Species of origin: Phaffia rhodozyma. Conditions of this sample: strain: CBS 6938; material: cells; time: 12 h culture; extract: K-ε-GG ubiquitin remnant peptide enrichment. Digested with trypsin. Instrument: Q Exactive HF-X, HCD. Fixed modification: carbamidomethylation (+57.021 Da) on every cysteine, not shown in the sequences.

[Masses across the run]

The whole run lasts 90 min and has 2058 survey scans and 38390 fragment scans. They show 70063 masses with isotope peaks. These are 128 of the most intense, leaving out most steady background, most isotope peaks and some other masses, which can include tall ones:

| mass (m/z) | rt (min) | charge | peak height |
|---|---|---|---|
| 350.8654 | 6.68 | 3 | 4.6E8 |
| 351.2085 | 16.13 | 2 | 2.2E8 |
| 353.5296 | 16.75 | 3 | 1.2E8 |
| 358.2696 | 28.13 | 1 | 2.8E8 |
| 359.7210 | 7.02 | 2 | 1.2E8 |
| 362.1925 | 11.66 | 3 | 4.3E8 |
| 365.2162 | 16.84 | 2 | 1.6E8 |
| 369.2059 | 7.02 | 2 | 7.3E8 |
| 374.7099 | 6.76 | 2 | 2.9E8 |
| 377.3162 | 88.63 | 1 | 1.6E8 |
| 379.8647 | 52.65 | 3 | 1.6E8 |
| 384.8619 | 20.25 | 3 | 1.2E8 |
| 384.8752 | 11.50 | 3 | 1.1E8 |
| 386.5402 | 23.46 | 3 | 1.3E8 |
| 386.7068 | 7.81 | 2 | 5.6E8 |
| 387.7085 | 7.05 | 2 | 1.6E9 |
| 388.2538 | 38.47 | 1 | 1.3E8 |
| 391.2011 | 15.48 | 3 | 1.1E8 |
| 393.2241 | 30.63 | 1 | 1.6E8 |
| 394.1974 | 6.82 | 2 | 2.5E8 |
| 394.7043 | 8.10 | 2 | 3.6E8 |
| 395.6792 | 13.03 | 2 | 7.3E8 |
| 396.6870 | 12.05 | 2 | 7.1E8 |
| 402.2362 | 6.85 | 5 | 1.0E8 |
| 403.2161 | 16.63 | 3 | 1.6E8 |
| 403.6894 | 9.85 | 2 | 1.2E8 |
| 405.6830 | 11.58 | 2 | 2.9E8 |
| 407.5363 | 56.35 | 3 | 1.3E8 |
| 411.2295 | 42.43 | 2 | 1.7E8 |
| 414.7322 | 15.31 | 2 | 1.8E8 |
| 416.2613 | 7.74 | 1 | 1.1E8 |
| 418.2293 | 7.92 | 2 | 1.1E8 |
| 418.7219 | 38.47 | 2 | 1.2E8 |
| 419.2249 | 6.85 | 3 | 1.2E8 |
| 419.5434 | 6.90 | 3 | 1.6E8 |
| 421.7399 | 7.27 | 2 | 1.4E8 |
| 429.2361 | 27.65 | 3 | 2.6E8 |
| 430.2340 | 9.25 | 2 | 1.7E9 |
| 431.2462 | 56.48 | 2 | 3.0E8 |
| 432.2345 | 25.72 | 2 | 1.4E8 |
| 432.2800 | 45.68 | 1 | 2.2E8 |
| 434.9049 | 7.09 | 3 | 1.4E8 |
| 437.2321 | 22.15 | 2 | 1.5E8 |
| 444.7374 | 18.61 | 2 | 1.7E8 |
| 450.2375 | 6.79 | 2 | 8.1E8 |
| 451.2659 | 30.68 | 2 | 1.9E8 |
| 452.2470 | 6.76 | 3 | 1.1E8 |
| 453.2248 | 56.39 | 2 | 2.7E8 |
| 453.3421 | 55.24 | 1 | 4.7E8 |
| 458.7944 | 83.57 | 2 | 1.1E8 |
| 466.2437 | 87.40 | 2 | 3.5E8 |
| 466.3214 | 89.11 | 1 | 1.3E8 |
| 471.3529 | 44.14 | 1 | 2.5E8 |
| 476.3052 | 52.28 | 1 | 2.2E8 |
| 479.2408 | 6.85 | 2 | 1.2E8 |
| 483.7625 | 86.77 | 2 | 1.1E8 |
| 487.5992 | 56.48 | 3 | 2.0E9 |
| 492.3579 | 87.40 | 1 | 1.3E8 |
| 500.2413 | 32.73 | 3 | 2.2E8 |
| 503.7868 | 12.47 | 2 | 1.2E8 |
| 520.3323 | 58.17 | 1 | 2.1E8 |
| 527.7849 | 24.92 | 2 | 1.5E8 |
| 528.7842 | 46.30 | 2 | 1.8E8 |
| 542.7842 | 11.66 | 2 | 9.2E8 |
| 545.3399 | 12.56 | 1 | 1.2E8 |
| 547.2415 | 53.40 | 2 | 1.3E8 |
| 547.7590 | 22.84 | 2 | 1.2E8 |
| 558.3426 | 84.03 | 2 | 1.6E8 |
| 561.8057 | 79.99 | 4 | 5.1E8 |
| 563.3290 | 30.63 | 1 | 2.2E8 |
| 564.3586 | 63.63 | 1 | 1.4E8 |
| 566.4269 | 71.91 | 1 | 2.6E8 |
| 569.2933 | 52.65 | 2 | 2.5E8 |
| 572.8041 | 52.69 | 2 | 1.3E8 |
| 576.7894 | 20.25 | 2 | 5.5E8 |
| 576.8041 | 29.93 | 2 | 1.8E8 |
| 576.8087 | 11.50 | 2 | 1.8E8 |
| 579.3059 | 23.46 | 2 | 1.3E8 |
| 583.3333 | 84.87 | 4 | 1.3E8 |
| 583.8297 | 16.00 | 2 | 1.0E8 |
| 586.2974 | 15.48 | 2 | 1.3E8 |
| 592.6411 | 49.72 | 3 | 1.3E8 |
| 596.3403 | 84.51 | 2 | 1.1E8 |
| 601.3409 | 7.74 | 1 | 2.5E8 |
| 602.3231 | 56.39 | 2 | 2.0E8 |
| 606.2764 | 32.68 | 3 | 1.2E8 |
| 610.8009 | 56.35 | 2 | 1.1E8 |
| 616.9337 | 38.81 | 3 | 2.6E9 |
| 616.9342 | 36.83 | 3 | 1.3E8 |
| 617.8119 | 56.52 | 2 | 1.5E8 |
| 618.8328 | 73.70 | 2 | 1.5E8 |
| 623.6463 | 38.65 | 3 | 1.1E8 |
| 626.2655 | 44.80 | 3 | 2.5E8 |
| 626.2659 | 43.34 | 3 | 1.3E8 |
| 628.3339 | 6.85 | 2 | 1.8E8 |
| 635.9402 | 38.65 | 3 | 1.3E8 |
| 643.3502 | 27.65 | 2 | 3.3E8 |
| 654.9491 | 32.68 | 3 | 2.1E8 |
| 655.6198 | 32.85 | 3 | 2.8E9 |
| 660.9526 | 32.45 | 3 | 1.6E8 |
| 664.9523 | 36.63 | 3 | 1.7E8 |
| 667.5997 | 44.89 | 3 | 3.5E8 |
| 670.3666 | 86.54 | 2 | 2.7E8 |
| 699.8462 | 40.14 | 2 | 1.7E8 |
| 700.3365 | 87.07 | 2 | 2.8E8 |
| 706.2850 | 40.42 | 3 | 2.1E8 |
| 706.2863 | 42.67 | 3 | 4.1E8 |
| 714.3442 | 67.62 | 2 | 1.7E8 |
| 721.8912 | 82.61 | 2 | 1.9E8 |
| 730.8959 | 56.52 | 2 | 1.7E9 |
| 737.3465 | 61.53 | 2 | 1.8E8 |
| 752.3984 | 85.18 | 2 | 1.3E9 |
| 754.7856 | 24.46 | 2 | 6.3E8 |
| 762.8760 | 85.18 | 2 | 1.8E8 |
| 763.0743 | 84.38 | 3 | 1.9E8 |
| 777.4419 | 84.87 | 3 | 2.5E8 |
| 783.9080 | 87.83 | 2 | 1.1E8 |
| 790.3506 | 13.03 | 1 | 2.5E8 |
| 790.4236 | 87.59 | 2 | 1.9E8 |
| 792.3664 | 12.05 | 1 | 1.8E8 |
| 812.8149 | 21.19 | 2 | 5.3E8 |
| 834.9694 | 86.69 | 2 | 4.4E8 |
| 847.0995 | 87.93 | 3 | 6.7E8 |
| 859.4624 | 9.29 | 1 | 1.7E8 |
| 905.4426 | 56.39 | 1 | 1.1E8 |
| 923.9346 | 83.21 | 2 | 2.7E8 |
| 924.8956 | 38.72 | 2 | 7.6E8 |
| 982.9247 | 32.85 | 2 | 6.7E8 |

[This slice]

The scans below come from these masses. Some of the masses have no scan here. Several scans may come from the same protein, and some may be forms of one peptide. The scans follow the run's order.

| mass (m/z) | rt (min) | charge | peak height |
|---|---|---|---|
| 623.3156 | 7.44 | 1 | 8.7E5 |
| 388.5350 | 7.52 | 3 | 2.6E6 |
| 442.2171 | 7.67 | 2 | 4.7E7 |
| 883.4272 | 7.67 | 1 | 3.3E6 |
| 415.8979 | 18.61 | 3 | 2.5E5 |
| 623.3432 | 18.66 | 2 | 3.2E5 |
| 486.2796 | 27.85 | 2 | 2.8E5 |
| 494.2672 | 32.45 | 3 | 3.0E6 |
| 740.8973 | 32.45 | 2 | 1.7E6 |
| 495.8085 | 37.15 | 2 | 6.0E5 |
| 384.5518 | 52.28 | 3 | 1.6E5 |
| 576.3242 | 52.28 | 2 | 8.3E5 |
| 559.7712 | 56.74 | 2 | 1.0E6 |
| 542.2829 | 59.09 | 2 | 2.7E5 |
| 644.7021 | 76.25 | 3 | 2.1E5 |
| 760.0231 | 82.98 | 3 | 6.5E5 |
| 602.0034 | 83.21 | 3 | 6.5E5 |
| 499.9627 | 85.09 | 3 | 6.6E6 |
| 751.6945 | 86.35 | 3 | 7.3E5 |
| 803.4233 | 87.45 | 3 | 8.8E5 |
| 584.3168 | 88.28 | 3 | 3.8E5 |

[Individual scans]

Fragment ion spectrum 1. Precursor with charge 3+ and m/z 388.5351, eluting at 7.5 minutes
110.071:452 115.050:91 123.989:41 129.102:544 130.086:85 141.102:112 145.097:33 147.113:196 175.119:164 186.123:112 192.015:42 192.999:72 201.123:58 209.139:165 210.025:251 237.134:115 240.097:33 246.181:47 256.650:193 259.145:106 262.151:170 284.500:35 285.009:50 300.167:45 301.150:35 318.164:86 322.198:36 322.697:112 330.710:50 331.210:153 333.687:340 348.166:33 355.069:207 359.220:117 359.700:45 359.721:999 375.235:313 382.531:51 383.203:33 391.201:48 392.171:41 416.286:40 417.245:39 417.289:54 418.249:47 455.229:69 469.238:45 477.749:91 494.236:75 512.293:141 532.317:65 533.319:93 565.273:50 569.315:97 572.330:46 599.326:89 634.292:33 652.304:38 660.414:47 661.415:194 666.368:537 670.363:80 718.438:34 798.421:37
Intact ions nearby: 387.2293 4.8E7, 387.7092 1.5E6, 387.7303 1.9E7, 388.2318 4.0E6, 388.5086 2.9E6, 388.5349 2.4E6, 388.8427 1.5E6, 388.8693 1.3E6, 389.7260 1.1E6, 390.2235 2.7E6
Shortlist: {"HVEQASHLSR": 0.99}
From: Ribosomal protein S24/S35, mitochondrial, conserved domain (A0A0F7SPX7, Phaffia rhodozyma)
Peak annotations:
110.071 452 imm H
115.050 91 unknown
123.989 41 unknown
129.102 544 unknown
130.086 85 unknown
141.102 112 unknown
145.097 33 unknown
147.113 196 unknown
175.119 164 y1
186.123 112 unknown
192.015 42 unknown
192.999 72 unknown
201.123 58 unknown
209.139 165 a2
210.025 251 unknown
237.134 115 b2
240.097 33 unknown
246.181 47 unknown
256.650 193 y4 2+
259.145 106 unknown
262.151 170 y2
284.500 35 unknown
285.009 50 unknown
300.167 45 y5 2+
301.150 35 unknown
318.164 86 unknown
322.198 36 unknown
322.697 112 unknown
330.710 50 unknown
331.210 153 unknown
333.687 340 unknown
348.166 33 b3-H2O
355.069 207 unknown
359.220 117 unknown
359.700 45 unknown
359.721 999 unknown
375.235 313 y3
382.531 51 p-H2O 3+
383.203 33 unknown
391.201 48 y7-NH3 2+
392.171 41 unknown
416.286 40 unknown
417.245 39 unknown
417.289 54 unknown
418.249 47 unknown
455.229 69 y8-H2O 2+
469.238 45 unknown
477.749 91 unknown
494.236 75 b4
512.293 141 y4
532.317 65 unknown
533.319 93 unknown
565.273 50 b5
569.315 97 unknown
572.330 46 unknown
599.326 89 y5
634.292 33 b6-H2O
652.304 38 b6
660.414 47 unknown
661.415 194 unknown
666.368 537 unknown
670.363 80 y6
718.438 34 unknown
798.421 37 y7

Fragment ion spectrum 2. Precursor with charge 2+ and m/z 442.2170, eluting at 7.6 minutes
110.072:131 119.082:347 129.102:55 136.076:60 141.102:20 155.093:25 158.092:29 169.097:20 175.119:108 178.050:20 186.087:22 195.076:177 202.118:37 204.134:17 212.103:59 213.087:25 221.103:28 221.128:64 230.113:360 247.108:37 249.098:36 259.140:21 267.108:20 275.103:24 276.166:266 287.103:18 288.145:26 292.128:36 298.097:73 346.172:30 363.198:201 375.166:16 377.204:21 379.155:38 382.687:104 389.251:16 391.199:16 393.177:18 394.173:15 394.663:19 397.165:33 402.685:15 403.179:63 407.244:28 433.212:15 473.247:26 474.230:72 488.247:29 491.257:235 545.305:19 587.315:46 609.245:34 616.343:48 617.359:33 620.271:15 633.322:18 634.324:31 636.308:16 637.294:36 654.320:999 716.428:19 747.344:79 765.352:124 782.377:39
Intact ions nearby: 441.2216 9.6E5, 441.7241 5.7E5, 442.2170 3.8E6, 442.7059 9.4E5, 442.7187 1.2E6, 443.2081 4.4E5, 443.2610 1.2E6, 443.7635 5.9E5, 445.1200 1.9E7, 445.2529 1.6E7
Shortlist: {"TQYQSTR": 0.99}
From: Pre-mRNA-processing factor 19 (A0A0F7SNN8, Phaffia rhodozyma)
Peak annotations:
110.072 131 unknown
119.082 347 unknown
129.102 55 unknown
136.076 60 imm Y
141.102 20 unknown
155.093 25 unknown
158.092 29 y1-NH3
169.097 20 unknown
175.119 108 y1
178.050 20 unknown
186.087 22 unknown
195.076 177 unknown
202.118 37 a2
204.134 17 unknown
212.103 59 b2-H2O
213.087 25 b2-NH3
221.103 28 unknown
221.128 64 unknown
230.113 360 b2
247.108 37 unknown
249.098 36 unknown
259.140 21 y2-NH3
267.108 20 unknown
275.103 24 unknown
276.166 266 y2
287.103 18 unknown
288.145 26 unknown
292.128 36 QY internal
298.097 73 unknown
346.172 30 y3-NH3
363.198 201 y3
375.166 16 b3-H2O
377.204 21 unknown
379.155 38 unknown
382.687 104 y6-H2O 2+
389.251 16 unknown
391.199 16 unknown
393.177 18 b3
394.173 15 unknown
394.663 19 unknown
397.165 33 unknown
402.685 15 unknown
403.179 63 unknown
407.244 28 unknown
433.212 15 p-H2O 2+
473.247 26 y4-H2O
474.230 72 y4-NH3
488.247 29 unknown
491.257 235 y4
545.305 19 unknown
587.315 46 unknown
609.245 34 unknown
616.343 48 unknown
617.359 33 unknown
620.271 15 unknown
633.322 18 unknown
634.324 31 unknown
636.308 16 y5-H2O
637.294 36 y5-NH3
654.320 999 y5
716.428 19 unknown
747.344 79 unknown
765.352 124 y6-NH3
782.377 39 y6
Probably co-isolated: HCVPDTR (2+), giving b2 = 298.097, b3 = 397.165, y4 = 488.247, y5 = 587.315, b5 = 609.245, y6 = 747.344

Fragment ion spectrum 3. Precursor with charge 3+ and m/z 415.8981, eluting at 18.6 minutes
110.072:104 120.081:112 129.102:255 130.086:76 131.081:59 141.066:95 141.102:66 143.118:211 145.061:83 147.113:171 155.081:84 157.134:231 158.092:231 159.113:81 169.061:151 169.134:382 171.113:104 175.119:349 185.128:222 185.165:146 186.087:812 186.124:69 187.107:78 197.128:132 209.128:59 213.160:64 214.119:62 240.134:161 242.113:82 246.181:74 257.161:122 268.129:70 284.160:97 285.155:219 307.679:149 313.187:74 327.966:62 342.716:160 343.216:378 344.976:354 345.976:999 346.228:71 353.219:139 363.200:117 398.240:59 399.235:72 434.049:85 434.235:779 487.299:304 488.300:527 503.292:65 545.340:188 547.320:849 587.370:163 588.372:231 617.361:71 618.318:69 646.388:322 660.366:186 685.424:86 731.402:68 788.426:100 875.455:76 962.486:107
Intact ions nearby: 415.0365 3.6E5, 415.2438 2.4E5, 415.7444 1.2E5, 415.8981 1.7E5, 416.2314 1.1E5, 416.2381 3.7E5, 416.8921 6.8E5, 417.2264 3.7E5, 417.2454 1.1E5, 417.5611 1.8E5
Shortlist: {"IAVSSGADGK[+114.0429]VK": 0.90}
From: Pre-mRNA-processing factor 19 (A0A0F7SNN8, Phaffia rhodozyma)
Peak annotations:
110.072 104 unknown
120.081 112 unknown
129.102 255 y1-H2O
130.086 76 y1-NH3
131.081 59 unknown
141.066 95 unknown
141.102 66 unknown
143.118 211 unknown
145.061 83 unknown
147.113 171 y1
155.081 84 unknown
157.134 231 a2
158.092 231 unknown
159.113 81 unknown
169.061 151 unknown
169.134 382 unknown
171.113 104 unknown
175.119 349 unknown
185.128 222 b2
185.165 146 unknown
186.087 812 unknown
186.124 69 unknown
187.107 78 unknown
197.128 132 unknown
209.128 59 unknown
213.160 64 unknown
214.119 62 unknown
240.134 161 unknown
242.113 82 unknown
246.181 74 y2
257.161 122 unknown
268.129 70 unknown
284.160 97 unknown
285.155 219 unknown
307.679 149 unknown
313.187 74 unknown
327.966 62 unknown
342.716 160 unknown
343.216 378 unknown
344.976 354 unknown
345.976 999 unknown
346.228 71 unknown
353.219 139 b4-H2O
363.200 117 unknown
398.240 59 unknown
399.235 72 unknown
434.049 85 unknown
434.235 779 unknown
487.299 304 unknown
488.300 527 unknown
503.292 65 unknown
545.340 188 y4
547.320 849 unknown
587.370 163 unknown
588.372 231 unknown
617.361 71 unknown
618.318 69 unknown
646.388 322 unknown
660.366 186 y5
685.424 86 unknown
731.402 68 y6
788.426 100 y7
875.455 76 y8
962.486 107 y9

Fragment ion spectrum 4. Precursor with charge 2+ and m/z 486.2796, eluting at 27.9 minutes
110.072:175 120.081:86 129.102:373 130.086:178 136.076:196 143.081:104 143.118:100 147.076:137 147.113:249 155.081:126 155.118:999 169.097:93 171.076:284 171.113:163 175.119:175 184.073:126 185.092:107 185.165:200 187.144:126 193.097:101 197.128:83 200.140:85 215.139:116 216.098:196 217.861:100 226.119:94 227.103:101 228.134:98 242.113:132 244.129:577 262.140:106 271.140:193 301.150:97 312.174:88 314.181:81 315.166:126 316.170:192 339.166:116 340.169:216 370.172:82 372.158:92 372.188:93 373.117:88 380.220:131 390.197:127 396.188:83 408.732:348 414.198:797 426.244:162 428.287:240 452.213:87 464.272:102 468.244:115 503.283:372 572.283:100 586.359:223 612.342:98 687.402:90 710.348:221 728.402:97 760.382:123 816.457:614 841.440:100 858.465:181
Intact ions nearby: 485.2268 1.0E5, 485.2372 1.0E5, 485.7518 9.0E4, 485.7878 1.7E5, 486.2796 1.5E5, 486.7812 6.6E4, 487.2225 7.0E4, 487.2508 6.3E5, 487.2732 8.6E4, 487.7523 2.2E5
Shortlist: {"LGNTSAPALK": 0.90}
From: Ribosomal protein S24/S35, mitochondrial, conserved domain (A0A0F7SPX7, Phaffia rhodozyma)
Peak annotations:
110.072 175 unknown
120.081 86 unknown
129.102 373 y1-H2O
130.086 178 y1-NH3
136.076 196 unknown
143.081 104 unknown
143.118 100 a2
147.076 137 unknown
147.113 249 y1
155.081 126 unknown
155.118 999 unknown
169.097 93 unknown
171.076 284 unknown
171.113 163 b2
175.119 175 unknown
184.073 126 unknown
185.092 107 unknown
185.165 200 unknown
187.144 126 unknown
193.097 101 unknown
197.128 83 unknown
200.140 85 unknown
215.139 116 unknown
216.098 196 unknown
217.861 100 unknown
226.119 94 unknown
227.103 101 unknown
228.134 98 unknown
242.113 132 unknown
244.129 577 unknown
262.140 106 unknown
271.140 193 unknown
301.150 97 unknown
312.174 88 unknown
314.181 81 unknown
315.166 126 unknown
316.170 192 unknown
339.166 116 unknown
340.169 216 unknown
370.172 82 unknown
372.158 92 unknown
372.188 93 unknown
373.117 88 unknown
380.220 131 unknown
390.197 127 unknown
396.188 83 unknown
408.732 348 unknown
414.198 797 unknown
426.244 162 unknown
428.287 240 y4
452.213 87 unknown
464.272 102 unknown
468.244 115 unknown
503.283 372 unknown
572.283 100 unknown
586.359 223 y6
612.342 98 unknown
687.402 90 y7
710.348 221 unknown
728.402 97 unknown
760.382 123 unknown
816.457 614 unknown
841.440 100 y9-NH3
858.465 181 y9

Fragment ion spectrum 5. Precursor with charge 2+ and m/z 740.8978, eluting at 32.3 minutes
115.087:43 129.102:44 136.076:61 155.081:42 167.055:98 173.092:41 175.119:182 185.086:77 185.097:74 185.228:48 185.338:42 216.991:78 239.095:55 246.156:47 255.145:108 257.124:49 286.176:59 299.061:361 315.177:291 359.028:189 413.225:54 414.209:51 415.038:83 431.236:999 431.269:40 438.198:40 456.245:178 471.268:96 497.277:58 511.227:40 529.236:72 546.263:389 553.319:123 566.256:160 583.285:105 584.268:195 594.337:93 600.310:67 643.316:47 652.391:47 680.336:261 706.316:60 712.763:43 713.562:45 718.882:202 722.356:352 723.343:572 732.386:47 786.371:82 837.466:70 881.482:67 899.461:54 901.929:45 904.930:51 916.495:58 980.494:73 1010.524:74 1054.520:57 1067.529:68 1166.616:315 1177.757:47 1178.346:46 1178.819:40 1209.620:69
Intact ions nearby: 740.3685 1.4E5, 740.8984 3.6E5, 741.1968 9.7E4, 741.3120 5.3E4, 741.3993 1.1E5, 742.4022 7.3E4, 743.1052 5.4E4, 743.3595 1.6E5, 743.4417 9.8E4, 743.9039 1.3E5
Shortlist: {"TGRPAVLGEEQAPR": 0.99}
From: Ribosomal protein S24/S35, mitochondrial, conserved domain (A0A0F7SPX7, Phaffia rhodozyma)
Peak annotations:
115.087 43 unknown
129.102 44 unknown
136.076 61 unknown
155.081 42 unknown
167.055 98 unknown
173.092 41 unknown
175.119 182 y1
185.086 77 unknown
185.097 74 unknown
185.228 48 unknown
185.338 42 unknown
216.991 78 unknown
239.095 55 unknown
246.156 47 unknown
255.145 108 y2-NH3
257.124 49 unknown
286.176 59 unknown
299.061 361 unknown
315.177 291 b3
359.028 189 unknown
413.225 54 unknown
414.209 51 unknown
415.038 83 unknown
431.236 999 unknown
431.269 40 unknown
438.198 40 unknown
456.245 178 unknown
471.268 96 y4
497.277 58 unknown
511.227 40 unknown
529.236 72 unknown
546.263 389 unknown
553.319 123 unknown
566.256 160 unknown
583.285 105 y5-NH3
584.268 195 unknown
594.337 93 unknown
600.310 67 y5
643.316 47 unknown
652.391 47 unknown
680.336 261 unknown
706.316 60 unknown
712.763 43 unknown
713.562 45 unknown
718.882 202 unknown
722.356 352 unknown
723.343 572 unknown
732.386 47 p-NH3 2+
786.371 82 y7
837.466 70 unknown
881.482 67 b9
899.461 54 y8
901.929 45 unknown
904.930 51 unknown
916.495 58 unknown
980.494 73 unknown
1010.524 74 b10
1054.520 57 unknown
1067.529 68 unknown
1166.616 315 y11
1177.757 47 unknown
1178.346 46 unknown
1178.819 40 unknown
1209.620 69 b12

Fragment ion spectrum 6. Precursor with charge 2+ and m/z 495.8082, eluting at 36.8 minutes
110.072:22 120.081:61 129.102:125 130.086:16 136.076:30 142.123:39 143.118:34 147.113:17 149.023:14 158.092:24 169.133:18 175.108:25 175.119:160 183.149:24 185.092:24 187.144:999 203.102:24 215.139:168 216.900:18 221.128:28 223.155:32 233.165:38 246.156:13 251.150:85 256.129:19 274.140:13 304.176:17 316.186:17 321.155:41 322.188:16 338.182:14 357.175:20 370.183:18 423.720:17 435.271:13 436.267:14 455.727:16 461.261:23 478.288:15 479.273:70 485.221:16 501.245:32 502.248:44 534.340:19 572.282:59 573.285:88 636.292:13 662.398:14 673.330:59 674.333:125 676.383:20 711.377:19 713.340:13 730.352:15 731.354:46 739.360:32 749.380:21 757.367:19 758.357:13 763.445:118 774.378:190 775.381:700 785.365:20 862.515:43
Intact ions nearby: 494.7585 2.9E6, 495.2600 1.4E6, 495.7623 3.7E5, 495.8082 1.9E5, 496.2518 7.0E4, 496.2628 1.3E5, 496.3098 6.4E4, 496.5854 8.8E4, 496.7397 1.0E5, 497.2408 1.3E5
Shortlist: {"KVTQVLFR": 0.90}
From: Pre-mRNA-processing factor 19 (A0A0F7SNN8, Phaffia rhodozyma)
Peak annotations:
110.072 22 unknown
120.081 61 imm F
129.102 125 unknown
130.086 16 unknown
136.076 30 unknown
142.123 39 unknown
143.118 34 unknown
147.113 17 unknown
149.023 14 unknown
158.092 24 y1-NH3
169.133 18 unknown
175.108 25 unknown
175.119 160 y1
183.149 24 unknown
185.092 24 unknown
187.144 999 unknown
203.102 24 unknown
215.139 168 unknown
216.900 18 unknown
221.128 28 unknown
223.155 32 unknown
233.165 38 unknown
246.156 13 unknown
251.150 85 unknown
256.129 19 unknown
274.140 13 unknown
304.176 17 y2-H2O
316.186 17 unknown
321.155 41 unknown
322.188 16 y2
338.182 14 unknown
357.175 20 unknown
370.183 18 unknown
423.720 17 unknown
435.271 13 y3
436.267 14 unknown
455.727 16 unknown
461.261 23 unknown
478.288 15 unknown
479.273 70 unknown
485.221 16 unknown
501.245 32 unknown
502.248 44 unknown
534.340 19 y4
572.282 59 unknown
573.285 88 unknown
636.292 13 unknown
662.398 14 y5
673.330 59 unknown
674.333 125 unknown
676.383 20 unknown
711.377 19 unknown
713.340 13 unknown
730.352 15 unknown
731.354 46 unknown
739.360 32 unknown
749.380 21 unknown
757.367 19 unknown
758.357 13 unknown
763.445 118 y6
774.378 190 unknown
775.381 700 unknown
785.365 20 unknown
862.515 43 y7

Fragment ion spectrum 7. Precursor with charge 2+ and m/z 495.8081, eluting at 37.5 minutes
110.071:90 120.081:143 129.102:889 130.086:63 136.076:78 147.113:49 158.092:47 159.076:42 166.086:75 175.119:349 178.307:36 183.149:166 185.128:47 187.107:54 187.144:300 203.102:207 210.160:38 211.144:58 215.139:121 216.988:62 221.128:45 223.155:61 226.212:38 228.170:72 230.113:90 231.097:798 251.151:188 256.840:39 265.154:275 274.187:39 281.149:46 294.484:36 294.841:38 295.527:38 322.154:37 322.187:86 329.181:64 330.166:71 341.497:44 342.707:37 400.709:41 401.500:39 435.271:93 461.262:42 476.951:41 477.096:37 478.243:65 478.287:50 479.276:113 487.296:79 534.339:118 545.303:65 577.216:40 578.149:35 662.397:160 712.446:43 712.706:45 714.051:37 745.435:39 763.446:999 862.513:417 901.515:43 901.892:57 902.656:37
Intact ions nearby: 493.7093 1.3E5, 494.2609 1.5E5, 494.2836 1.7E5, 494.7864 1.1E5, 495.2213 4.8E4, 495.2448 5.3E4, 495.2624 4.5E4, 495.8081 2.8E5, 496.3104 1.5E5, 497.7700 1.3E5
Same precursor as scan 6. Shared peaks include scan 6's y1, y2, y3, y4, y5, y6 and y7.
Shortlist: {"KVTQVLFR": 0.99}
From: Pre-mRNA-processing factor 19 (A0A0F7SNN8, Phaffia rhodozyma)
Peak annotations:
110.071 90 unknown
120.081 143 imm F
129.102 889 unknown
130.086 63 unknown
136.076 78 unknown
147.113 49 unknown
158.092 47 y1-NH3
159.076 42 unknown
166.086 75 unknown
175.119 349 y1
178.307 36 unknown
183.149 166 unknown
185.128 47 unknown
187.107 54 unknown
187.144 300 unknown
203.102 207 unknown
210.160 38 b2-H2O
211.144 58 b2-NH3
215.139 121 unknown
216.988 62 unknown
221.128 45 unknown
223.155 61 unknown
226.212 38 unknown
228.170 72 b2
230.113 90 unknown
231.097 798 unknown
251.151 188 unknown
256.840 39 unknown
265.154 275 unknown
274.187 39 unknown
281.149 46 unknown
294.484 36 unknown
294.841 38 unknown
295.527 38 unknown
322.154 37 unknown
322.187 86 y2
329.181 64 VTQ internal
330.166 71 unknown
341.497 44 unknown
342.707 37 unknown
400.709 41 unknown
401.500 39 unknown
435.271 93 y3
461.262 42 unknown
476.951 41 unknown
477.096 37 unknown
478.243 65 unknown
478.287 50 unknown
479.276 113 unknown
487.296 79 p-NH3 2+
534.339 118 y4
545.303 65 unknown
577.216 40 unknown
578.149 35 unknown
662.397 160 y5
712.446 43 unknown
712.706 45 unknown
714.051 37 unknown
745.435 39 y6-H2O
763.446 999 y6
862.513 417 y7
901.515 43 unknown
901.892 57 unknown
902.656 37 unknown

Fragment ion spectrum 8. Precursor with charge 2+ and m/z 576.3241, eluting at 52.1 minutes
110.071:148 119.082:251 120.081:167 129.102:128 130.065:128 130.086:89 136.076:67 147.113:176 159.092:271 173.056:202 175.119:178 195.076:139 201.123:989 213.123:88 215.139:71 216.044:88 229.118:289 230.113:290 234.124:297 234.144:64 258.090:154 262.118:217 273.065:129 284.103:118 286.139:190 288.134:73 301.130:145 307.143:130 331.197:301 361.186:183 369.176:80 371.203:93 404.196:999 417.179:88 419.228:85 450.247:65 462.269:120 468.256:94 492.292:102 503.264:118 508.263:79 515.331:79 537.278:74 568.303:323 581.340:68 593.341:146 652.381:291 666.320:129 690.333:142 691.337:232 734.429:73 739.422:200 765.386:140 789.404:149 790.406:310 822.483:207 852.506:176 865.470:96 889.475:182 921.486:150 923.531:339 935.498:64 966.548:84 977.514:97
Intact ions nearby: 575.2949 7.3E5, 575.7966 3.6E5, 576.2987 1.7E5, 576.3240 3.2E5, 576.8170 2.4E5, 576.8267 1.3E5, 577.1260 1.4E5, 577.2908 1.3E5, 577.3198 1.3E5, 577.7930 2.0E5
Shortlist: {"DITGLALHPSK": 0.99}
From: Pre-mRNA-processing factor 19 (A0A0F7SNN8, Phaffia rhodozyma)
Peak annotations:
110.071 148 imm H
119.082 251 unknown
120.081 167 unknown
129.102 128 y1-H2O
130.065 128 unknown
130.086 89 y1-NH3
136.076 67 unknown
147.113 176 y1
159.092 271 unknown
173.056 202 unknown
175.119 178 unknown
195.076 139 unknown
201.123 989 a2
213.123 88 unknown
215.139 71 unknown
216.044 88 unknown
229.118 289 b2
230.113 290 unknown
234.124 297 unknown
234.144 64 y2
258.090 154 unknown
262.118 217 unknown
273.065 129 unknown
284.103 118 unknown
286.139 190 unknown
288.134 73 unknown
301.130 145 unknown
307.143 130 unknown
331.197 301 y3
361.186 183 unknown
369.176 80 b4-H2O
371.203 93 unknown
404.196 999 unknown
417.179 88 unknown
419.228 85 unknown
450.247 65 y4-H2O
462.269 120 y9 2+
468.256 94 y4
492.292 102 unknown
503.264 118 unknown
508.263 79 unknown
515.331 79 unknown
537.278 74 unknown
568.303 323 unknown
581.340 68 y5
593.341 146 unknown
652.381 291 y6
666.320 129 unknown
690.333 142 unknown
691.337 232 unknown
734.429 73 unknown
739.422 200 unknown
765.386 140 unknown
789.404 149 unknown
790.406 310 unknown
822.483 207 y8
852.506 176 unknown
865.470 96 unknown
889.475 182 unknown
921.486 150 unknown
923.531 339 y9
935.498 64 unknown
966.548 84 unknown
977.514 97 unknown

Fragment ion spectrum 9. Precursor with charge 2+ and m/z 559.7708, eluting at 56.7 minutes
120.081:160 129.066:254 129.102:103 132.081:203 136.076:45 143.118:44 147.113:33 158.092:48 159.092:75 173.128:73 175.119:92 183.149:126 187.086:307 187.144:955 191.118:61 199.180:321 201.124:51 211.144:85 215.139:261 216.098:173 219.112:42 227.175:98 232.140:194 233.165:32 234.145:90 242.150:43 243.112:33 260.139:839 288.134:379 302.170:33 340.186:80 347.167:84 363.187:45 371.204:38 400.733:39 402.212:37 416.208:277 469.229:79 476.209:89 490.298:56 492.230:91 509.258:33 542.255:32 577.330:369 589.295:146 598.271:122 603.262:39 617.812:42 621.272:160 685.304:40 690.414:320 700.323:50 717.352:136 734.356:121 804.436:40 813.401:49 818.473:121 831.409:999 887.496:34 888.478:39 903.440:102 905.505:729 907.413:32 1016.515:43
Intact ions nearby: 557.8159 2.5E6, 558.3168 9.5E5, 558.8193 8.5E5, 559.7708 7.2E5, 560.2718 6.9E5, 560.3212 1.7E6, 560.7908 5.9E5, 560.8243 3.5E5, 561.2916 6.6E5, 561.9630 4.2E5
Shortlist: {"TWPLEEESK": 0.99}
From: Ribosomal protein S24/S35, mitochondrial, conserved domain (A0A0F7SPX7, Phaffia rhodozyma)
Peak annotations:
120.081 160 unknown
129.066 254 unknown
129.102 103 y1-H2O
132.081 203 unknown
136.076 45 unknown
143.118 44 unknown
147.113 33 y1
158.092 48 unknown
159.092 75 imm W
173.128 73 unknown
175.119 92 unknown
183.149 126 unknown
187.086 307 unknown
187.144 955 unknown
191.118 61 unknown
199.180 321 unknown
201.124 51 unknown
211.144 85 unknown
215.139 261 unknown
216.098 173 unknown
219.112 42 unknown
227.175 98 unknown
232.140 194 unknown
233.165 32 unknown
234.145 90 y2
242.150 43 unknown
243.112 33 unknown
260.139 839 a2
288.134 379 b2
302.170 33 unknown
340.186 80 PLE internal
347.167 84 unknown
363.187 45 y3
371.204 38 unknown
400.733 39 unknown
402.212 37 unknown
416.208 277 y7 2+
469.229 79 PLEE internal
476.209 89 unknown
490.298 56 unknown
492.230 91 y4
509.258 33 unknown
542.255 32 unknown
577.330 369 unknown
589.295 146 unknown
598.271 122 PLEEE internal
603.262 39 y5-H2O
617.812 42 unknown
621.272 160 y5
685.304 40 PLEEES internal
690.414 320 unknown
700.323 50 unknown
717.352 136 unknown
734.356 121 y6
804.436 40 unknown
813.401 49 y7-H2O
818.473 121 unknown
831.409 999 y7
887.496 34 unknown
888.478 39 unknown
903.440 102 unknown
905.505 729 unknown
907.413 32 unknown
1016.515 43 unknown
Probably co-isolated: TLSQLSTTLR (2+), giving y1 = 175.119, b2 = 215.139, b3 = 302.170, y4 = 490.298, y5 = 577.330, y6 = 690.414, y7 = 818.473, y8 = 905.505

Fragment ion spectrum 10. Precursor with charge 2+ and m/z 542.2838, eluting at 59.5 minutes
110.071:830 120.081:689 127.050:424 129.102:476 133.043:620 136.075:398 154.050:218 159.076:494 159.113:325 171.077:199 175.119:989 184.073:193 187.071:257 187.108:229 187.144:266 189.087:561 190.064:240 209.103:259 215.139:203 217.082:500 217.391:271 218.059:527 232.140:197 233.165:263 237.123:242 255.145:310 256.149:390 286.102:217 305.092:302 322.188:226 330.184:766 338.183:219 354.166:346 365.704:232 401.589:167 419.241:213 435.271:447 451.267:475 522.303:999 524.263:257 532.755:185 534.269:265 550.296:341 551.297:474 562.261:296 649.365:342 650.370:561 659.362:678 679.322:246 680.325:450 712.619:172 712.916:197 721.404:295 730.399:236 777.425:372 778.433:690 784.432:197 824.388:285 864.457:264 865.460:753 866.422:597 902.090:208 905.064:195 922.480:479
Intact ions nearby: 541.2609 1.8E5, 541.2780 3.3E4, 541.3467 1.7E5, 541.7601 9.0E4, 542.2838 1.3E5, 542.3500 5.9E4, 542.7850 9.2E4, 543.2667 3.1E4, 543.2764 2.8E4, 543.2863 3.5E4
Shortlist: {"[-17.0265]-QELAHALYR": 0.99}
From: Pre-mRNA-processing factor 19 (A0A0F7SNN8, Phaffia rhodozyma)
Peak annotations:
110.071 830 imm H
120.081 689 unknown
127.050 424 unknown
129.102 476 unknown
133.043 620 unknown
136.075 398 imm Y
154.050 218 unknown
159.076 494 unknown
159.113 325 unknown
171.077 199 unknown
175.119 989 y1
184.073 193 unknown
187.071 257 unknown
187.108 229 unknown
187.144 266 unknown
189.087 561 unknown
190.064 240 unknown
209.103 259 unknown
215.139 203 unknown
217.082 500 unknown
217.391 271 unknown
218.059 527 unknown
232.140 197 unknown
233.165 263 unknown
237.123 242 unknown
255.145 310 unknown
256.149 390 unknown
286.102 217 unknown
305.092 302 unknown
322.188 226 unknown
330.184 766 y5 2+
338.183 219 y2
354.166 346 b3
365.704 232 y6 2+
401.589 167 unknown
419.241 213 unknown
435.271 447 unknown
451.267 475 y3
522.303 999 y4
524.263 257 unknown
532.755 185 unknown
534.269 265 a5
550.296 341 unknown
551.297 474 unknown
562.261 296 b5
649.365 342 unknown
650.370 561 unknown
659.362 678 y5
679.322 246 unknown
680.325 450 unknown
712.619 172 unknown
712.916 197 unknown
721.404 295 unknown
730.399 236 y6
777.425 372 unknown
778.433 690 unknown
784.432 197 unknown
824.388 285 unknown
864.457 264 unknown
865.460 753 unknown
866.422 597 unknown
902.090 208 unknown
905.064 195 unknown
922.480 479 unknown
Probably co-isolated: CGSGAVDLFR (2+), giving b2 = 218.059, b3 = 305.092, y2 = 322.188, y3 = 435.271, y4 = 550.296, y5 = 649.365, y7 = 777.425, y8 = 864.457

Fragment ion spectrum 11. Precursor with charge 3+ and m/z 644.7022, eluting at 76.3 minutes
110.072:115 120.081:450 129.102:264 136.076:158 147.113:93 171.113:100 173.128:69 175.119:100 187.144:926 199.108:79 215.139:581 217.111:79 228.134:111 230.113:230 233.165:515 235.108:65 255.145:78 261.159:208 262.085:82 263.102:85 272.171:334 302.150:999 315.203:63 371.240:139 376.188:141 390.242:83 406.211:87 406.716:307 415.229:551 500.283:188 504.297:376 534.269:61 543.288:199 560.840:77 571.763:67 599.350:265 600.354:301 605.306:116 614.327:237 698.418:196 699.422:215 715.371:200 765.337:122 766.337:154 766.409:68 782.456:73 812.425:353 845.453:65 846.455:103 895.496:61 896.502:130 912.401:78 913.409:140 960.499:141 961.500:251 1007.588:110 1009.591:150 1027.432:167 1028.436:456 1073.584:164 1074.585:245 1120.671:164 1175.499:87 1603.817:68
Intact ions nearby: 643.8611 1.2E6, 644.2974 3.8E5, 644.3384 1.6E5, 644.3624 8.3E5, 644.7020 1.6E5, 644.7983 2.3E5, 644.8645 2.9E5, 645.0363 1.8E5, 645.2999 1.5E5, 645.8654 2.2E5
Shortlist: {"KLSLLHSIDLPTAGAPGGGK": 0.90}
From: Pre-mRNA-processing factor 19 (A0A0F7SNN8, Phaffia rhodozyma)
Peak annotations:
110.072 115 imm H
120.081 450 unknown
129.102 264 y1-H2O
136.076 158 unknown
147.113 93 y1
171.113 100 unknown
173.128 69 unknown
175.119 100 unknown
187.144 926 unknown
199.108 79 unknown
215.139 581 unknown
217.111 79 unknown
228.134 111 unknown
230.113 230 TAG internal
233.165 515 unknown
235.108 65 unknown
255.145 78 unknown
261.159 208 unknown
262.085 82 unknown
263.102 85 unknown
272.171 334 unknown
302.150 999 unknown
315.203 63 unknown
371.240 139 unknown
376.188 141 unknown
390.242 83 b7 2+
406.211 87 unknown
406.716 307 y10 2+
415.229 551 y5
500.283 188 unknown
504.297 376 b9 2+
534.269 61 unknown
543.288 199 y7
560.840 77 b10 2+
571.763 67 unknown
599.350 265 unknown
600.354 301 unknown
605.306 116 unknown
614.327 237 y8
698.418 196 unknown
699.422 215 unknown
715.371 200 y9
765.337 122 unknown
766.337 154 unknown
766.409 68 unknown
782.456 73 unknown
812.425 353 y10
845.453 65 unknown
846.455 103 unknown
895.496 61 unknown
896.502 130 unknown
912.401 78 unknown
913.409 140 unknown
960.499 141 unknown
961.500 251 unknown
1007.588 110 b9
1009.591 150 unknown
1027.432 167 unknown
1028.436 456 unknown
1073.584 164 unknown
1074.585 245 unknown
1120.671 164 b10
1175.499 87 unknown
1603.817 68 unknown
Probably co-isolated: LFDFCAQCVK (2+), giving b2 = 261.159, b3 = 376.188, y3 = 406.211, y4 = 534.269, y5 = 605.306, y6 = 765.337, y7 = 912.401, y8 = 1027.432

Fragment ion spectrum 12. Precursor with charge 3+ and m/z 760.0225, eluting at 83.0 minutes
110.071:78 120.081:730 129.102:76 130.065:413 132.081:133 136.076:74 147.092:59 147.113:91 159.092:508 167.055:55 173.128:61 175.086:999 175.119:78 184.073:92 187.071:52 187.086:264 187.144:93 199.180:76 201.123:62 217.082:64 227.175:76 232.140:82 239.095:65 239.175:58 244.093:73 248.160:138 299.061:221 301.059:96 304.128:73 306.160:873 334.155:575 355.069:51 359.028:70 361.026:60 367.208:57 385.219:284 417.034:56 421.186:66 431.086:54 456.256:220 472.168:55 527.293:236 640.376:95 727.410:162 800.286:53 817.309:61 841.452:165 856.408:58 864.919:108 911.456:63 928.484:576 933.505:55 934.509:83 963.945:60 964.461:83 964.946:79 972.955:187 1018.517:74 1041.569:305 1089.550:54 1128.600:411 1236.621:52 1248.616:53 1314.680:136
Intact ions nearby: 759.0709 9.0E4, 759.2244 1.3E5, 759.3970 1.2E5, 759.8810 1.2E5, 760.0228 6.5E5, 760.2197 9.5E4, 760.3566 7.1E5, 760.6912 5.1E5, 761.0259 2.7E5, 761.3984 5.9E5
Shortlist: {"FWSEGGEGNWSLSNSLAAHTK": 0.99}
From: Pre-mRNA-processing factor 19 (A0A0F7SNN8, Phaffia rhodozyma)
Peak annotations:
110.071 78 imm H
120.081 730 imm F
129.102 76 y1-H2O
130.065 413 unknown
132.081 133 unknown
136.076 74 unknown
147.092 59 unknown
147.113 91 y1
159.092 508 imm W
167.055 55 unknown
173.128 61 SL-CO internal
175.086 999 unknown
175.119 78 unknown
184.073 92 unknown
187.071 52 EG internal
187.086 264 unknown
187.144 93 unknown
199.180 76 unknown
201.123 62 SL internal
217.082 64 SE internal
227.175 76 unknown
232.140 82 unknown
239.095 65 unknown
239.175 58 unknown
244.093 73 EGG internal
248.160 138 y2
299.061 221 unknown
301.059 96 unknown
304.128 73 unknown
306.160 873 a2
334.155 575 b2
355.069 51 unknown
359.028 70 unknown
361.026 60 unknown
367.208 57 y3-H2O
385.219 284 y3
417.034 56 unknown
421.186 66 b3
431.086 54 unknown
456.256 220 y4
472.168 55 unknown
527.293 236 y5
640.376 95 y6
727.410 162 y7
800.286 53 unknown
817.309 61 unknown
841.452 165 y8
856.408 58 y17-NH3 2+
864.919 108 y17 2+
911.456 63 y9-NH3
928.484 576 y9
933.505 55 unknown
934.509 83 unknown
963.945 60 y19-H2O 2+
964.461 83 unknown
964.946 79 unknown
972.955 187 y19 2+
1018.517 74 unknown
1041.569 305 y10
1089.550 54 unknown
1128.600 411 y11
1236.621 52 unknown
1248.616 53 unknown
1314.680 136 y12

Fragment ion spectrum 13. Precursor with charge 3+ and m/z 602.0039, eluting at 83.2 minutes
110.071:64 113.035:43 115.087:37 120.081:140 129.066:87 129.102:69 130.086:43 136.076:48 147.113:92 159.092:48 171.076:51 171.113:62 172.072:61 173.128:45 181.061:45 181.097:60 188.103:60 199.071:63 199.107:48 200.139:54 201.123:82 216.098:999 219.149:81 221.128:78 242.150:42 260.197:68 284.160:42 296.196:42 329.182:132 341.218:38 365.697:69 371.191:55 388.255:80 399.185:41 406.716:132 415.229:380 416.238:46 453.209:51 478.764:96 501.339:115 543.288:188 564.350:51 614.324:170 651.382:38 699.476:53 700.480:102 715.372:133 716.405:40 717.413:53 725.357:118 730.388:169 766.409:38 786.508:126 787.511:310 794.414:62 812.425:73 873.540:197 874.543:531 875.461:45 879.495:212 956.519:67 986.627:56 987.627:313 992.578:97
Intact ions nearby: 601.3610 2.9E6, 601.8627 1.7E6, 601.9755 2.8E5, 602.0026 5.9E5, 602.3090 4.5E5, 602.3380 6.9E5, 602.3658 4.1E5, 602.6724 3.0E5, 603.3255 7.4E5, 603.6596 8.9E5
Against scan 11, this peptide measures about 128.09 Da lighter. Shared peaks include scan 11's y1, y5, y7, y8, y9, y10 and y10 2+. Shifted by that mass: that scan's b9 to 879.495 (b8 here), b10 to 992.578 (b9 here).
Shortlist: {"LSLLHSIDLPTAGAPGGGK": 0.99}
From: Pre-mRNA-processing factor 19 (A0A0F7SNN8, Phaffia rhodozyma)
Peak annotations:
110.071 64 imm H
113.035 43 unknown
115.087 37 unknown
120.081 140 unknown
129.066 87 unknown
129.102 69 y1-H2O
130.086 43 y1-NH3
136.076 48 unknown
147.113 92 y1
159.092 48 unknown
171.076 51 unknown
171.113 62 unknown
172.072 61 GGG internal
173.128 45 a2
181.061 45 unknown
181.097 60 unknown
188.103 60 unknown
199.071 63 unknown
199.107 48 unknown
200.139 54 unknown
201.123 82 b2
216.098 999 unknown
219.149 81 unknown
221.128 78 unknown
242.150 42 unknown
260.197 68 unknown
284.160 42 unknown
296.196 42 b3-H2O
329.182 132 unknown
341.218 38 unknown
365.697 69 unknown
371.191 55 unknown
388.255 80 unknown
399.185 41 unknown
406.716 132 y10 2+
415.229 380 y5
416.238 46 unknown
453.209 51 HSID internal
478.764 96 unknown
501.339 115 unknown
543.288 188 y7
564.350 51 b5
614.324 170 y8
651.382 38 b6
699.476 53 unknown
700.480 102 unknown
715.372 133 y9
716.405 40 unknown
717.413 53 unknown
725.357 118 unknown
730.388 169 unknown
766.409 38 unknown
786.508 126 unknown
787.511 310 unknown
794.414 62 y10-H2O
812.425 73 y10
873.540 197 unknown
874.543 531 unknown
875.461 45 unknown
879.495 212 b8
956.519 67 unknown
986.627 56 unknown
987.627 313 unknown
992.578 97 b9

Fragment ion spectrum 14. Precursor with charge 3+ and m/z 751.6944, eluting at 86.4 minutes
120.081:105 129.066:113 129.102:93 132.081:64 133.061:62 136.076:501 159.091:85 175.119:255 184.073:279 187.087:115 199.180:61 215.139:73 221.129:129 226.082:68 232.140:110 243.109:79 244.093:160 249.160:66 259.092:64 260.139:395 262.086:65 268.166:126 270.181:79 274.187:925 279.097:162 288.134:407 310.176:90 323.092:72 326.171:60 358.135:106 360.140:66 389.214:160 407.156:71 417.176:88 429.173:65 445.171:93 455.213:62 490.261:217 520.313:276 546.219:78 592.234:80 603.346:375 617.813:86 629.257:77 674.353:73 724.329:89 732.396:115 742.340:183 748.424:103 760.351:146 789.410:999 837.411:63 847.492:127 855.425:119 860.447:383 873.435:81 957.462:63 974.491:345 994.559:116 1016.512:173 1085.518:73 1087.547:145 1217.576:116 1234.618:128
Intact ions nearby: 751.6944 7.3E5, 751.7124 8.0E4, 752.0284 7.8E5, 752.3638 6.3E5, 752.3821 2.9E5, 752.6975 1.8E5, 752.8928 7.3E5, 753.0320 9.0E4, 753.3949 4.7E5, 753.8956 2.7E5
Shortlist: {"TWEETLLYDQNAGELTDVR": 0.99}
From: Pre-mRNA-processing factor 19 (A0A0F7SNN8, Phaffia rhodozyma)
Peak annotations:
120.081 105 unknown
129.066 113 AG internal
129.102 93 unknown
132.081 64 unknown
133.061 62 unknown
136.076 501 imm Y
159.091 85 imm W
175.119 255 y1
184.073 279 unknown
187.087 115 unknown
199.180 61 unknown
215.139 73 TL internal
221.129 129 unknown
226.082 68 unknown
232.140 110 unknown
243.109 79 QN internal
244.093 160 DQ internal
249.160 66 unknown
259.092 64 EE internal
260.139 395 a2
262.086 65 unknown
268.166 126 unknown
270.181 79 unknown
274.187 925 y2
279.097 162 YD internal
288.134 407 b2
310.176 90 unknown
323.092 72 unknown
326.171 60 unknown
358.135 106 DQN internal
360.140 66 EET internal
389.214 160 y3
407.156 71 YDQ internal
417.176 88 b3
429.173 65 DQNA internal
445.171 93 WEE internal
455.213 62 unknown
490.261 217 y4
520.313 276 unknown
546.219 78 b4
592.234 80 unknown
603.346 375 y5
617.813 86 unknown
629.257 77 b5-H2O
674.353 73 unknown
724.329 89 unknown
732.396 115 y6
742.340 183 b6-H2O
748.424 103 unknown
760.351 146 b6
789.410 999 y7
837.411 63 unknown
847.492 127 unknown
855.425 119 b7-H2O
860.447 383 y8
873.435 81 b7
957.462 63 y9-NH3
974.491 345 y9
994.559 116 unknown
1016.512 173 unknown
1085.518 73 y10-NH3
1087.547 145 unknown
1217.576 116 y11
1234.618 128 unknown
Probably co-isolated: TFNM[+15.9949]FVLDPIYK (2+), giving y2 = 310.176, y4 = 520.313, y6 = 748.424, y7 = 847.492, y8 = 994.559

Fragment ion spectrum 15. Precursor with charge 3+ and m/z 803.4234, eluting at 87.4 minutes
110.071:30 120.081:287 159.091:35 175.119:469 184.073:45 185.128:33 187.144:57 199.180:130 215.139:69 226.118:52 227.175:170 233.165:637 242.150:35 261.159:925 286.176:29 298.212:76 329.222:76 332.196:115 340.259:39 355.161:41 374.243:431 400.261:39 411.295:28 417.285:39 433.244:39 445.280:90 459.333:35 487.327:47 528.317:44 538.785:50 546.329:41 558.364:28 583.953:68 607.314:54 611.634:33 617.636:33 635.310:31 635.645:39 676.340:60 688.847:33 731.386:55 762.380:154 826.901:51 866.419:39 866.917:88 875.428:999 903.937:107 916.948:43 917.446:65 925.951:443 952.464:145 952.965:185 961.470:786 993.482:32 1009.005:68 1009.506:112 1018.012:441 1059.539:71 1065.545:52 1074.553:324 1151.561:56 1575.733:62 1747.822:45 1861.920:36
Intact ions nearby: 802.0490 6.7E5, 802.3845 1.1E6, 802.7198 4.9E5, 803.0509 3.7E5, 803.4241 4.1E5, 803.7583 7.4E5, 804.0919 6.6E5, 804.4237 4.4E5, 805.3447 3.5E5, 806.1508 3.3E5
Shortlist: {"FLLLATPEFYHPFRPAAFDR": 0.99}
From: Ribosomal protein S24/S35, mitochondrial, conserved domain (A0A0F7SPX7, Phaffia rhodozyma)
Peak annotations:
110.071 30 imm H
120.081 287 imm F
159.091 35 unknown
175.119 469 y1
184.073 45 unknown
185.128 33 LA internal
187.144 57 unknown
199.180 130 LL-CO internal
215.139 69 unknown
226.118 52 unknown
227.175 170 LL internal
233.165 637 a2
242.150 35 unknown
261.159 925 b2
286.176 29 LAT internal
298.212 76 LLA internal
329.222 76 unknown
332.196 115 unknown
340.259 39 LLL internal
355.161 41 unknown
374.243 431 b3
400.261 39 unknown
411.295 28 LLLA internal
417.285 39 unknown
433.244 39 unknown
445.280 90 unknown
459.333 35 a4
487.327 47 b4
528.317 44 unknown
538.785 50 y9 2+
546.329 41 unknown
558.364 28 b5
583.953 68 unknown
607.314 54 y10 2+
611.634 33 unknown
617.636 33 unknown
635.310 31 unknown
635.645 39 unknown
676.340 60 y6
688.847 33 y11 2+
731.386 55 unknown
762.380 154 y12 2+
826.901 51 y13 2+
866.419 39 y14-H2O 2+
866.917 88 y14-NH3 2+
875.428 999 y14 2+
903.937 107 unknown
916.948 43 y15-H2O 2+
917.446 65 y15-NH3 2+
925.951 443 y15 2+
952.464 145 y16-H2O 2+
952.965 185 y16-NH3 2+
961.470 786 y16 2+
993.482 32 unknown
1009.005 68 y17-H2O 2+
1009.506 112 y17-NH3 2+
1018.012 441 y17 2+
1059.539 71 y9-NH3
1065.545 52 y18-H2O 2+
1074.553 324 y18 2+
1151.561 56 unknown
1575.733 62 unknown
1747.822 45 unknown
1861.920 36 unknown

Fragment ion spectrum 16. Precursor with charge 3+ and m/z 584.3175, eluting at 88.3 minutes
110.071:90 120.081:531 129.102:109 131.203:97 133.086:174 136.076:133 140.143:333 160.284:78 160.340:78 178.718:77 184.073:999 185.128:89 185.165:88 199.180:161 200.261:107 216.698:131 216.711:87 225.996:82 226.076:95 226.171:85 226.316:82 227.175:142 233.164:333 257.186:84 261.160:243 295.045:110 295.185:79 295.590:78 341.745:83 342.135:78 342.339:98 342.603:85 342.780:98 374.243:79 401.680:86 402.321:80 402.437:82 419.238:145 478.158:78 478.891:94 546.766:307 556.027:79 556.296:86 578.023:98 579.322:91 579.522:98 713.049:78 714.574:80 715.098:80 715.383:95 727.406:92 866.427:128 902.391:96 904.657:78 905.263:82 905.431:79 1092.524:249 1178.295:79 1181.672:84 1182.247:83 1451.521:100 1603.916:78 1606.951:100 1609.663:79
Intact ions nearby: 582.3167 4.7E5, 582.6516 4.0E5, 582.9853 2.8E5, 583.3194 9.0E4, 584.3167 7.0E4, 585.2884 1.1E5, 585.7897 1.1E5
Against scan 15, this peptide measures about 657.32 Da lighter. The peaks in common include scan 15's b2 and b3. Shifted by that mass, divided by the ion's charge: scan 15's y14 2+ to 546.766 (y8 2+ here).
Shortlist: {"FLLLATPEFYHPFR": 0.99}
From: Ribosomal protein S24/S35, mitochondrial, conserved domain (A0A0F7SPX7, Phaffia rhodozyma)
Peak annotations:
110.071 90 imm H
120.081 531 imm F
129.102 109 unknown
131.203 97 unknown
133.086 174 unknown
136.076 133 imm Y
140.143 333 unknown
160.284 78 unknown
160.340 78 unknown
178.718 77 unknown
184.073 999 unknown
185.128 89 unknown
185.165 88 unknown
199.180 161 unknown
200.261 107 unknown
216.698 131 unknown
216.711 87 unknown
225.996 82 unknown
226.076 95 unknown
226.171 85 unknown
226.316 82 unknown
227.175 142 unknown
233.164 333 a2
257.186 84 unknown
261.160 243 b2
295.045 110 unknown
295.185 79 unknown
295.590 78 unknown
341.745 83 unknown
342.135 78 unknown
342.339 98 unknown
342.603 85 unknown
342.780 98 unknown
374.243 79 b3
401.680 86 unknown
402.321 80 unknown
402.437 82 unknown
419.238 145 y3
478.158 78 unknown
478.891 94 unknown
546.766 307 y8 2+
556.027 79 unknown
556.296 86 y4
578.023 98 unknown
579.322 91 unknown
579.522 98 unknown
713.049 78 unknown
714.574 80 unknown
715.098 80 unknown
715.383 95 b12 2+
727.406 92 unknown
866.427 128 y6
902.391 96 unknown
904.657 78 unknown
905.263 82 unknown
905.431 79 unknown
1092.524 249 y8
1178.295 79 unknown
1181.672 84 unknown
1182.247 83 unknown
1451.521 100 unknown
1603.916 78 unknown
1606.951 100 unknown
1609.663 79 unknown

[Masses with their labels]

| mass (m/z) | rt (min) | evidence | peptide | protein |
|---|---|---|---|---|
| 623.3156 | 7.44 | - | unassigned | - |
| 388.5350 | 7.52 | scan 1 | HVEQASHLSR | Ribosomal protein S24/S35, mitochondrial, conserved domain (A0A0F7SPX7) |
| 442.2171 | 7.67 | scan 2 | TQYQSTR | Pre-mRNA-processing factor 19 (A0A0F7SNN8) |
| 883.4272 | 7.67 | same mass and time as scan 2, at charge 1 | TQYQSTR | Pre-mRNA-processing factor 19 (A0A0F7SNN8) |
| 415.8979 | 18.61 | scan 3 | IAVSSGADGK[+114.0429]VK | Pre-mRNA-processing factor 19 (A0A0F7SNN8) |
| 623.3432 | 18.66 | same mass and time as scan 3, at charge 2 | IAVSSGADGK[+114.0429]VK | Pre-mRNA-processing factor 19 (A0A0F7SNN8) |
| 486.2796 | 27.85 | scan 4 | LGNTSAPALK | Ribosomal protein S24/S35, mitochondrial, conserved domain (A0A0F7SPX7) |
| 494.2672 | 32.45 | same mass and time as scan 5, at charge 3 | TGRPAVLGEEQAPR | Ribosomal protein S24/S35, mitochondrial, conserved domain (A0A0F7SPX7) |
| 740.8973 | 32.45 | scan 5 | TGRPAVLGEEQAPR | Ribosomal protein S24/S35, mitochondrial, conserved domain (A0A0F7SPX7) |
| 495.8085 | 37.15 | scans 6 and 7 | KVTQVLFR | Pre-mRNA-processing factor 19 (A0A0F7SNN8) |
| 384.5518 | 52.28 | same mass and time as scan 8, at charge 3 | DITGLALHPSK | Pre-mRNA-processing factor 19 (A0A0F7SNN8) |
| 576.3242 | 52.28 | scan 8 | DITGLALHPSK | Pre-mRNA-processing factor 19 (A0A0F7SNN8) |
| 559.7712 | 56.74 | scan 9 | TWPLEEESK | Ribosomal protein S24/S35, mitochondrial, conserved domain (A0A0F7SPX7) |
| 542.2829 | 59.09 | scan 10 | [-17.0265]-QELAHALYR | Pre-mRNA-processing factor 19 (A0A0F7SNN8) |
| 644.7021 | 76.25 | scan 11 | KLSLLHSIDLPTAGAPGGGK | Pre-mRNA-processing factor 19 (A0A0F7SNN8) |
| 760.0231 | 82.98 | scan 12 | FWSEGGEGNWSLSNSLAAHTK | Pre-mRNA-processing factor 19 (A0A0F7SNN8) |
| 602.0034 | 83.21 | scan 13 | LSLLHSIDLPTAGAPGGGK | Pre-mRNA-processing factor 19 (A0A0F7SNN8) |
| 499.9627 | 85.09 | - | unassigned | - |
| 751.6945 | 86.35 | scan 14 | TWEETLLYDQNAGELTDVR | Pre-mRNA-processing factor 19 (A0A0F7SNN8) |
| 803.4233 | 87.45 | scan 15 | FLLLATPEFYHPFRPAAFDR | Ribosomal protein S24/S35, mitochondrial, conserved domain (A0A0F7SPX7) |
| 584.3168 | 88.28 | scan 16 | FLLLATPEFYHPFR | Ribosomal protein S24/S35, mitochondrial, conserved domain (A0A0F7SPX7) |

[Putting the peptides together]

- Scans 1, 4, 5, 9, 15 and 16: 6 peptides of Ribosomal protein S24/S35, mitochondrial, conserved domain (A0A0F7SPX7, Phaffia rhodozyma). These scans cover residues 114-122, 147-166, 172-181 and 193-216 of its 354 residues.
- Scans 2, 3, 6, 7, 8, 10, 11, 12, 13 and 14: 9 peptides of Pre-mRNA-processing factor 19 (A0A0F7SNN8, Phaffia rhodozyma). These scans cover residues 94-109, 256-263, 271-314, 425-444 and 471-489 of its 515 residues.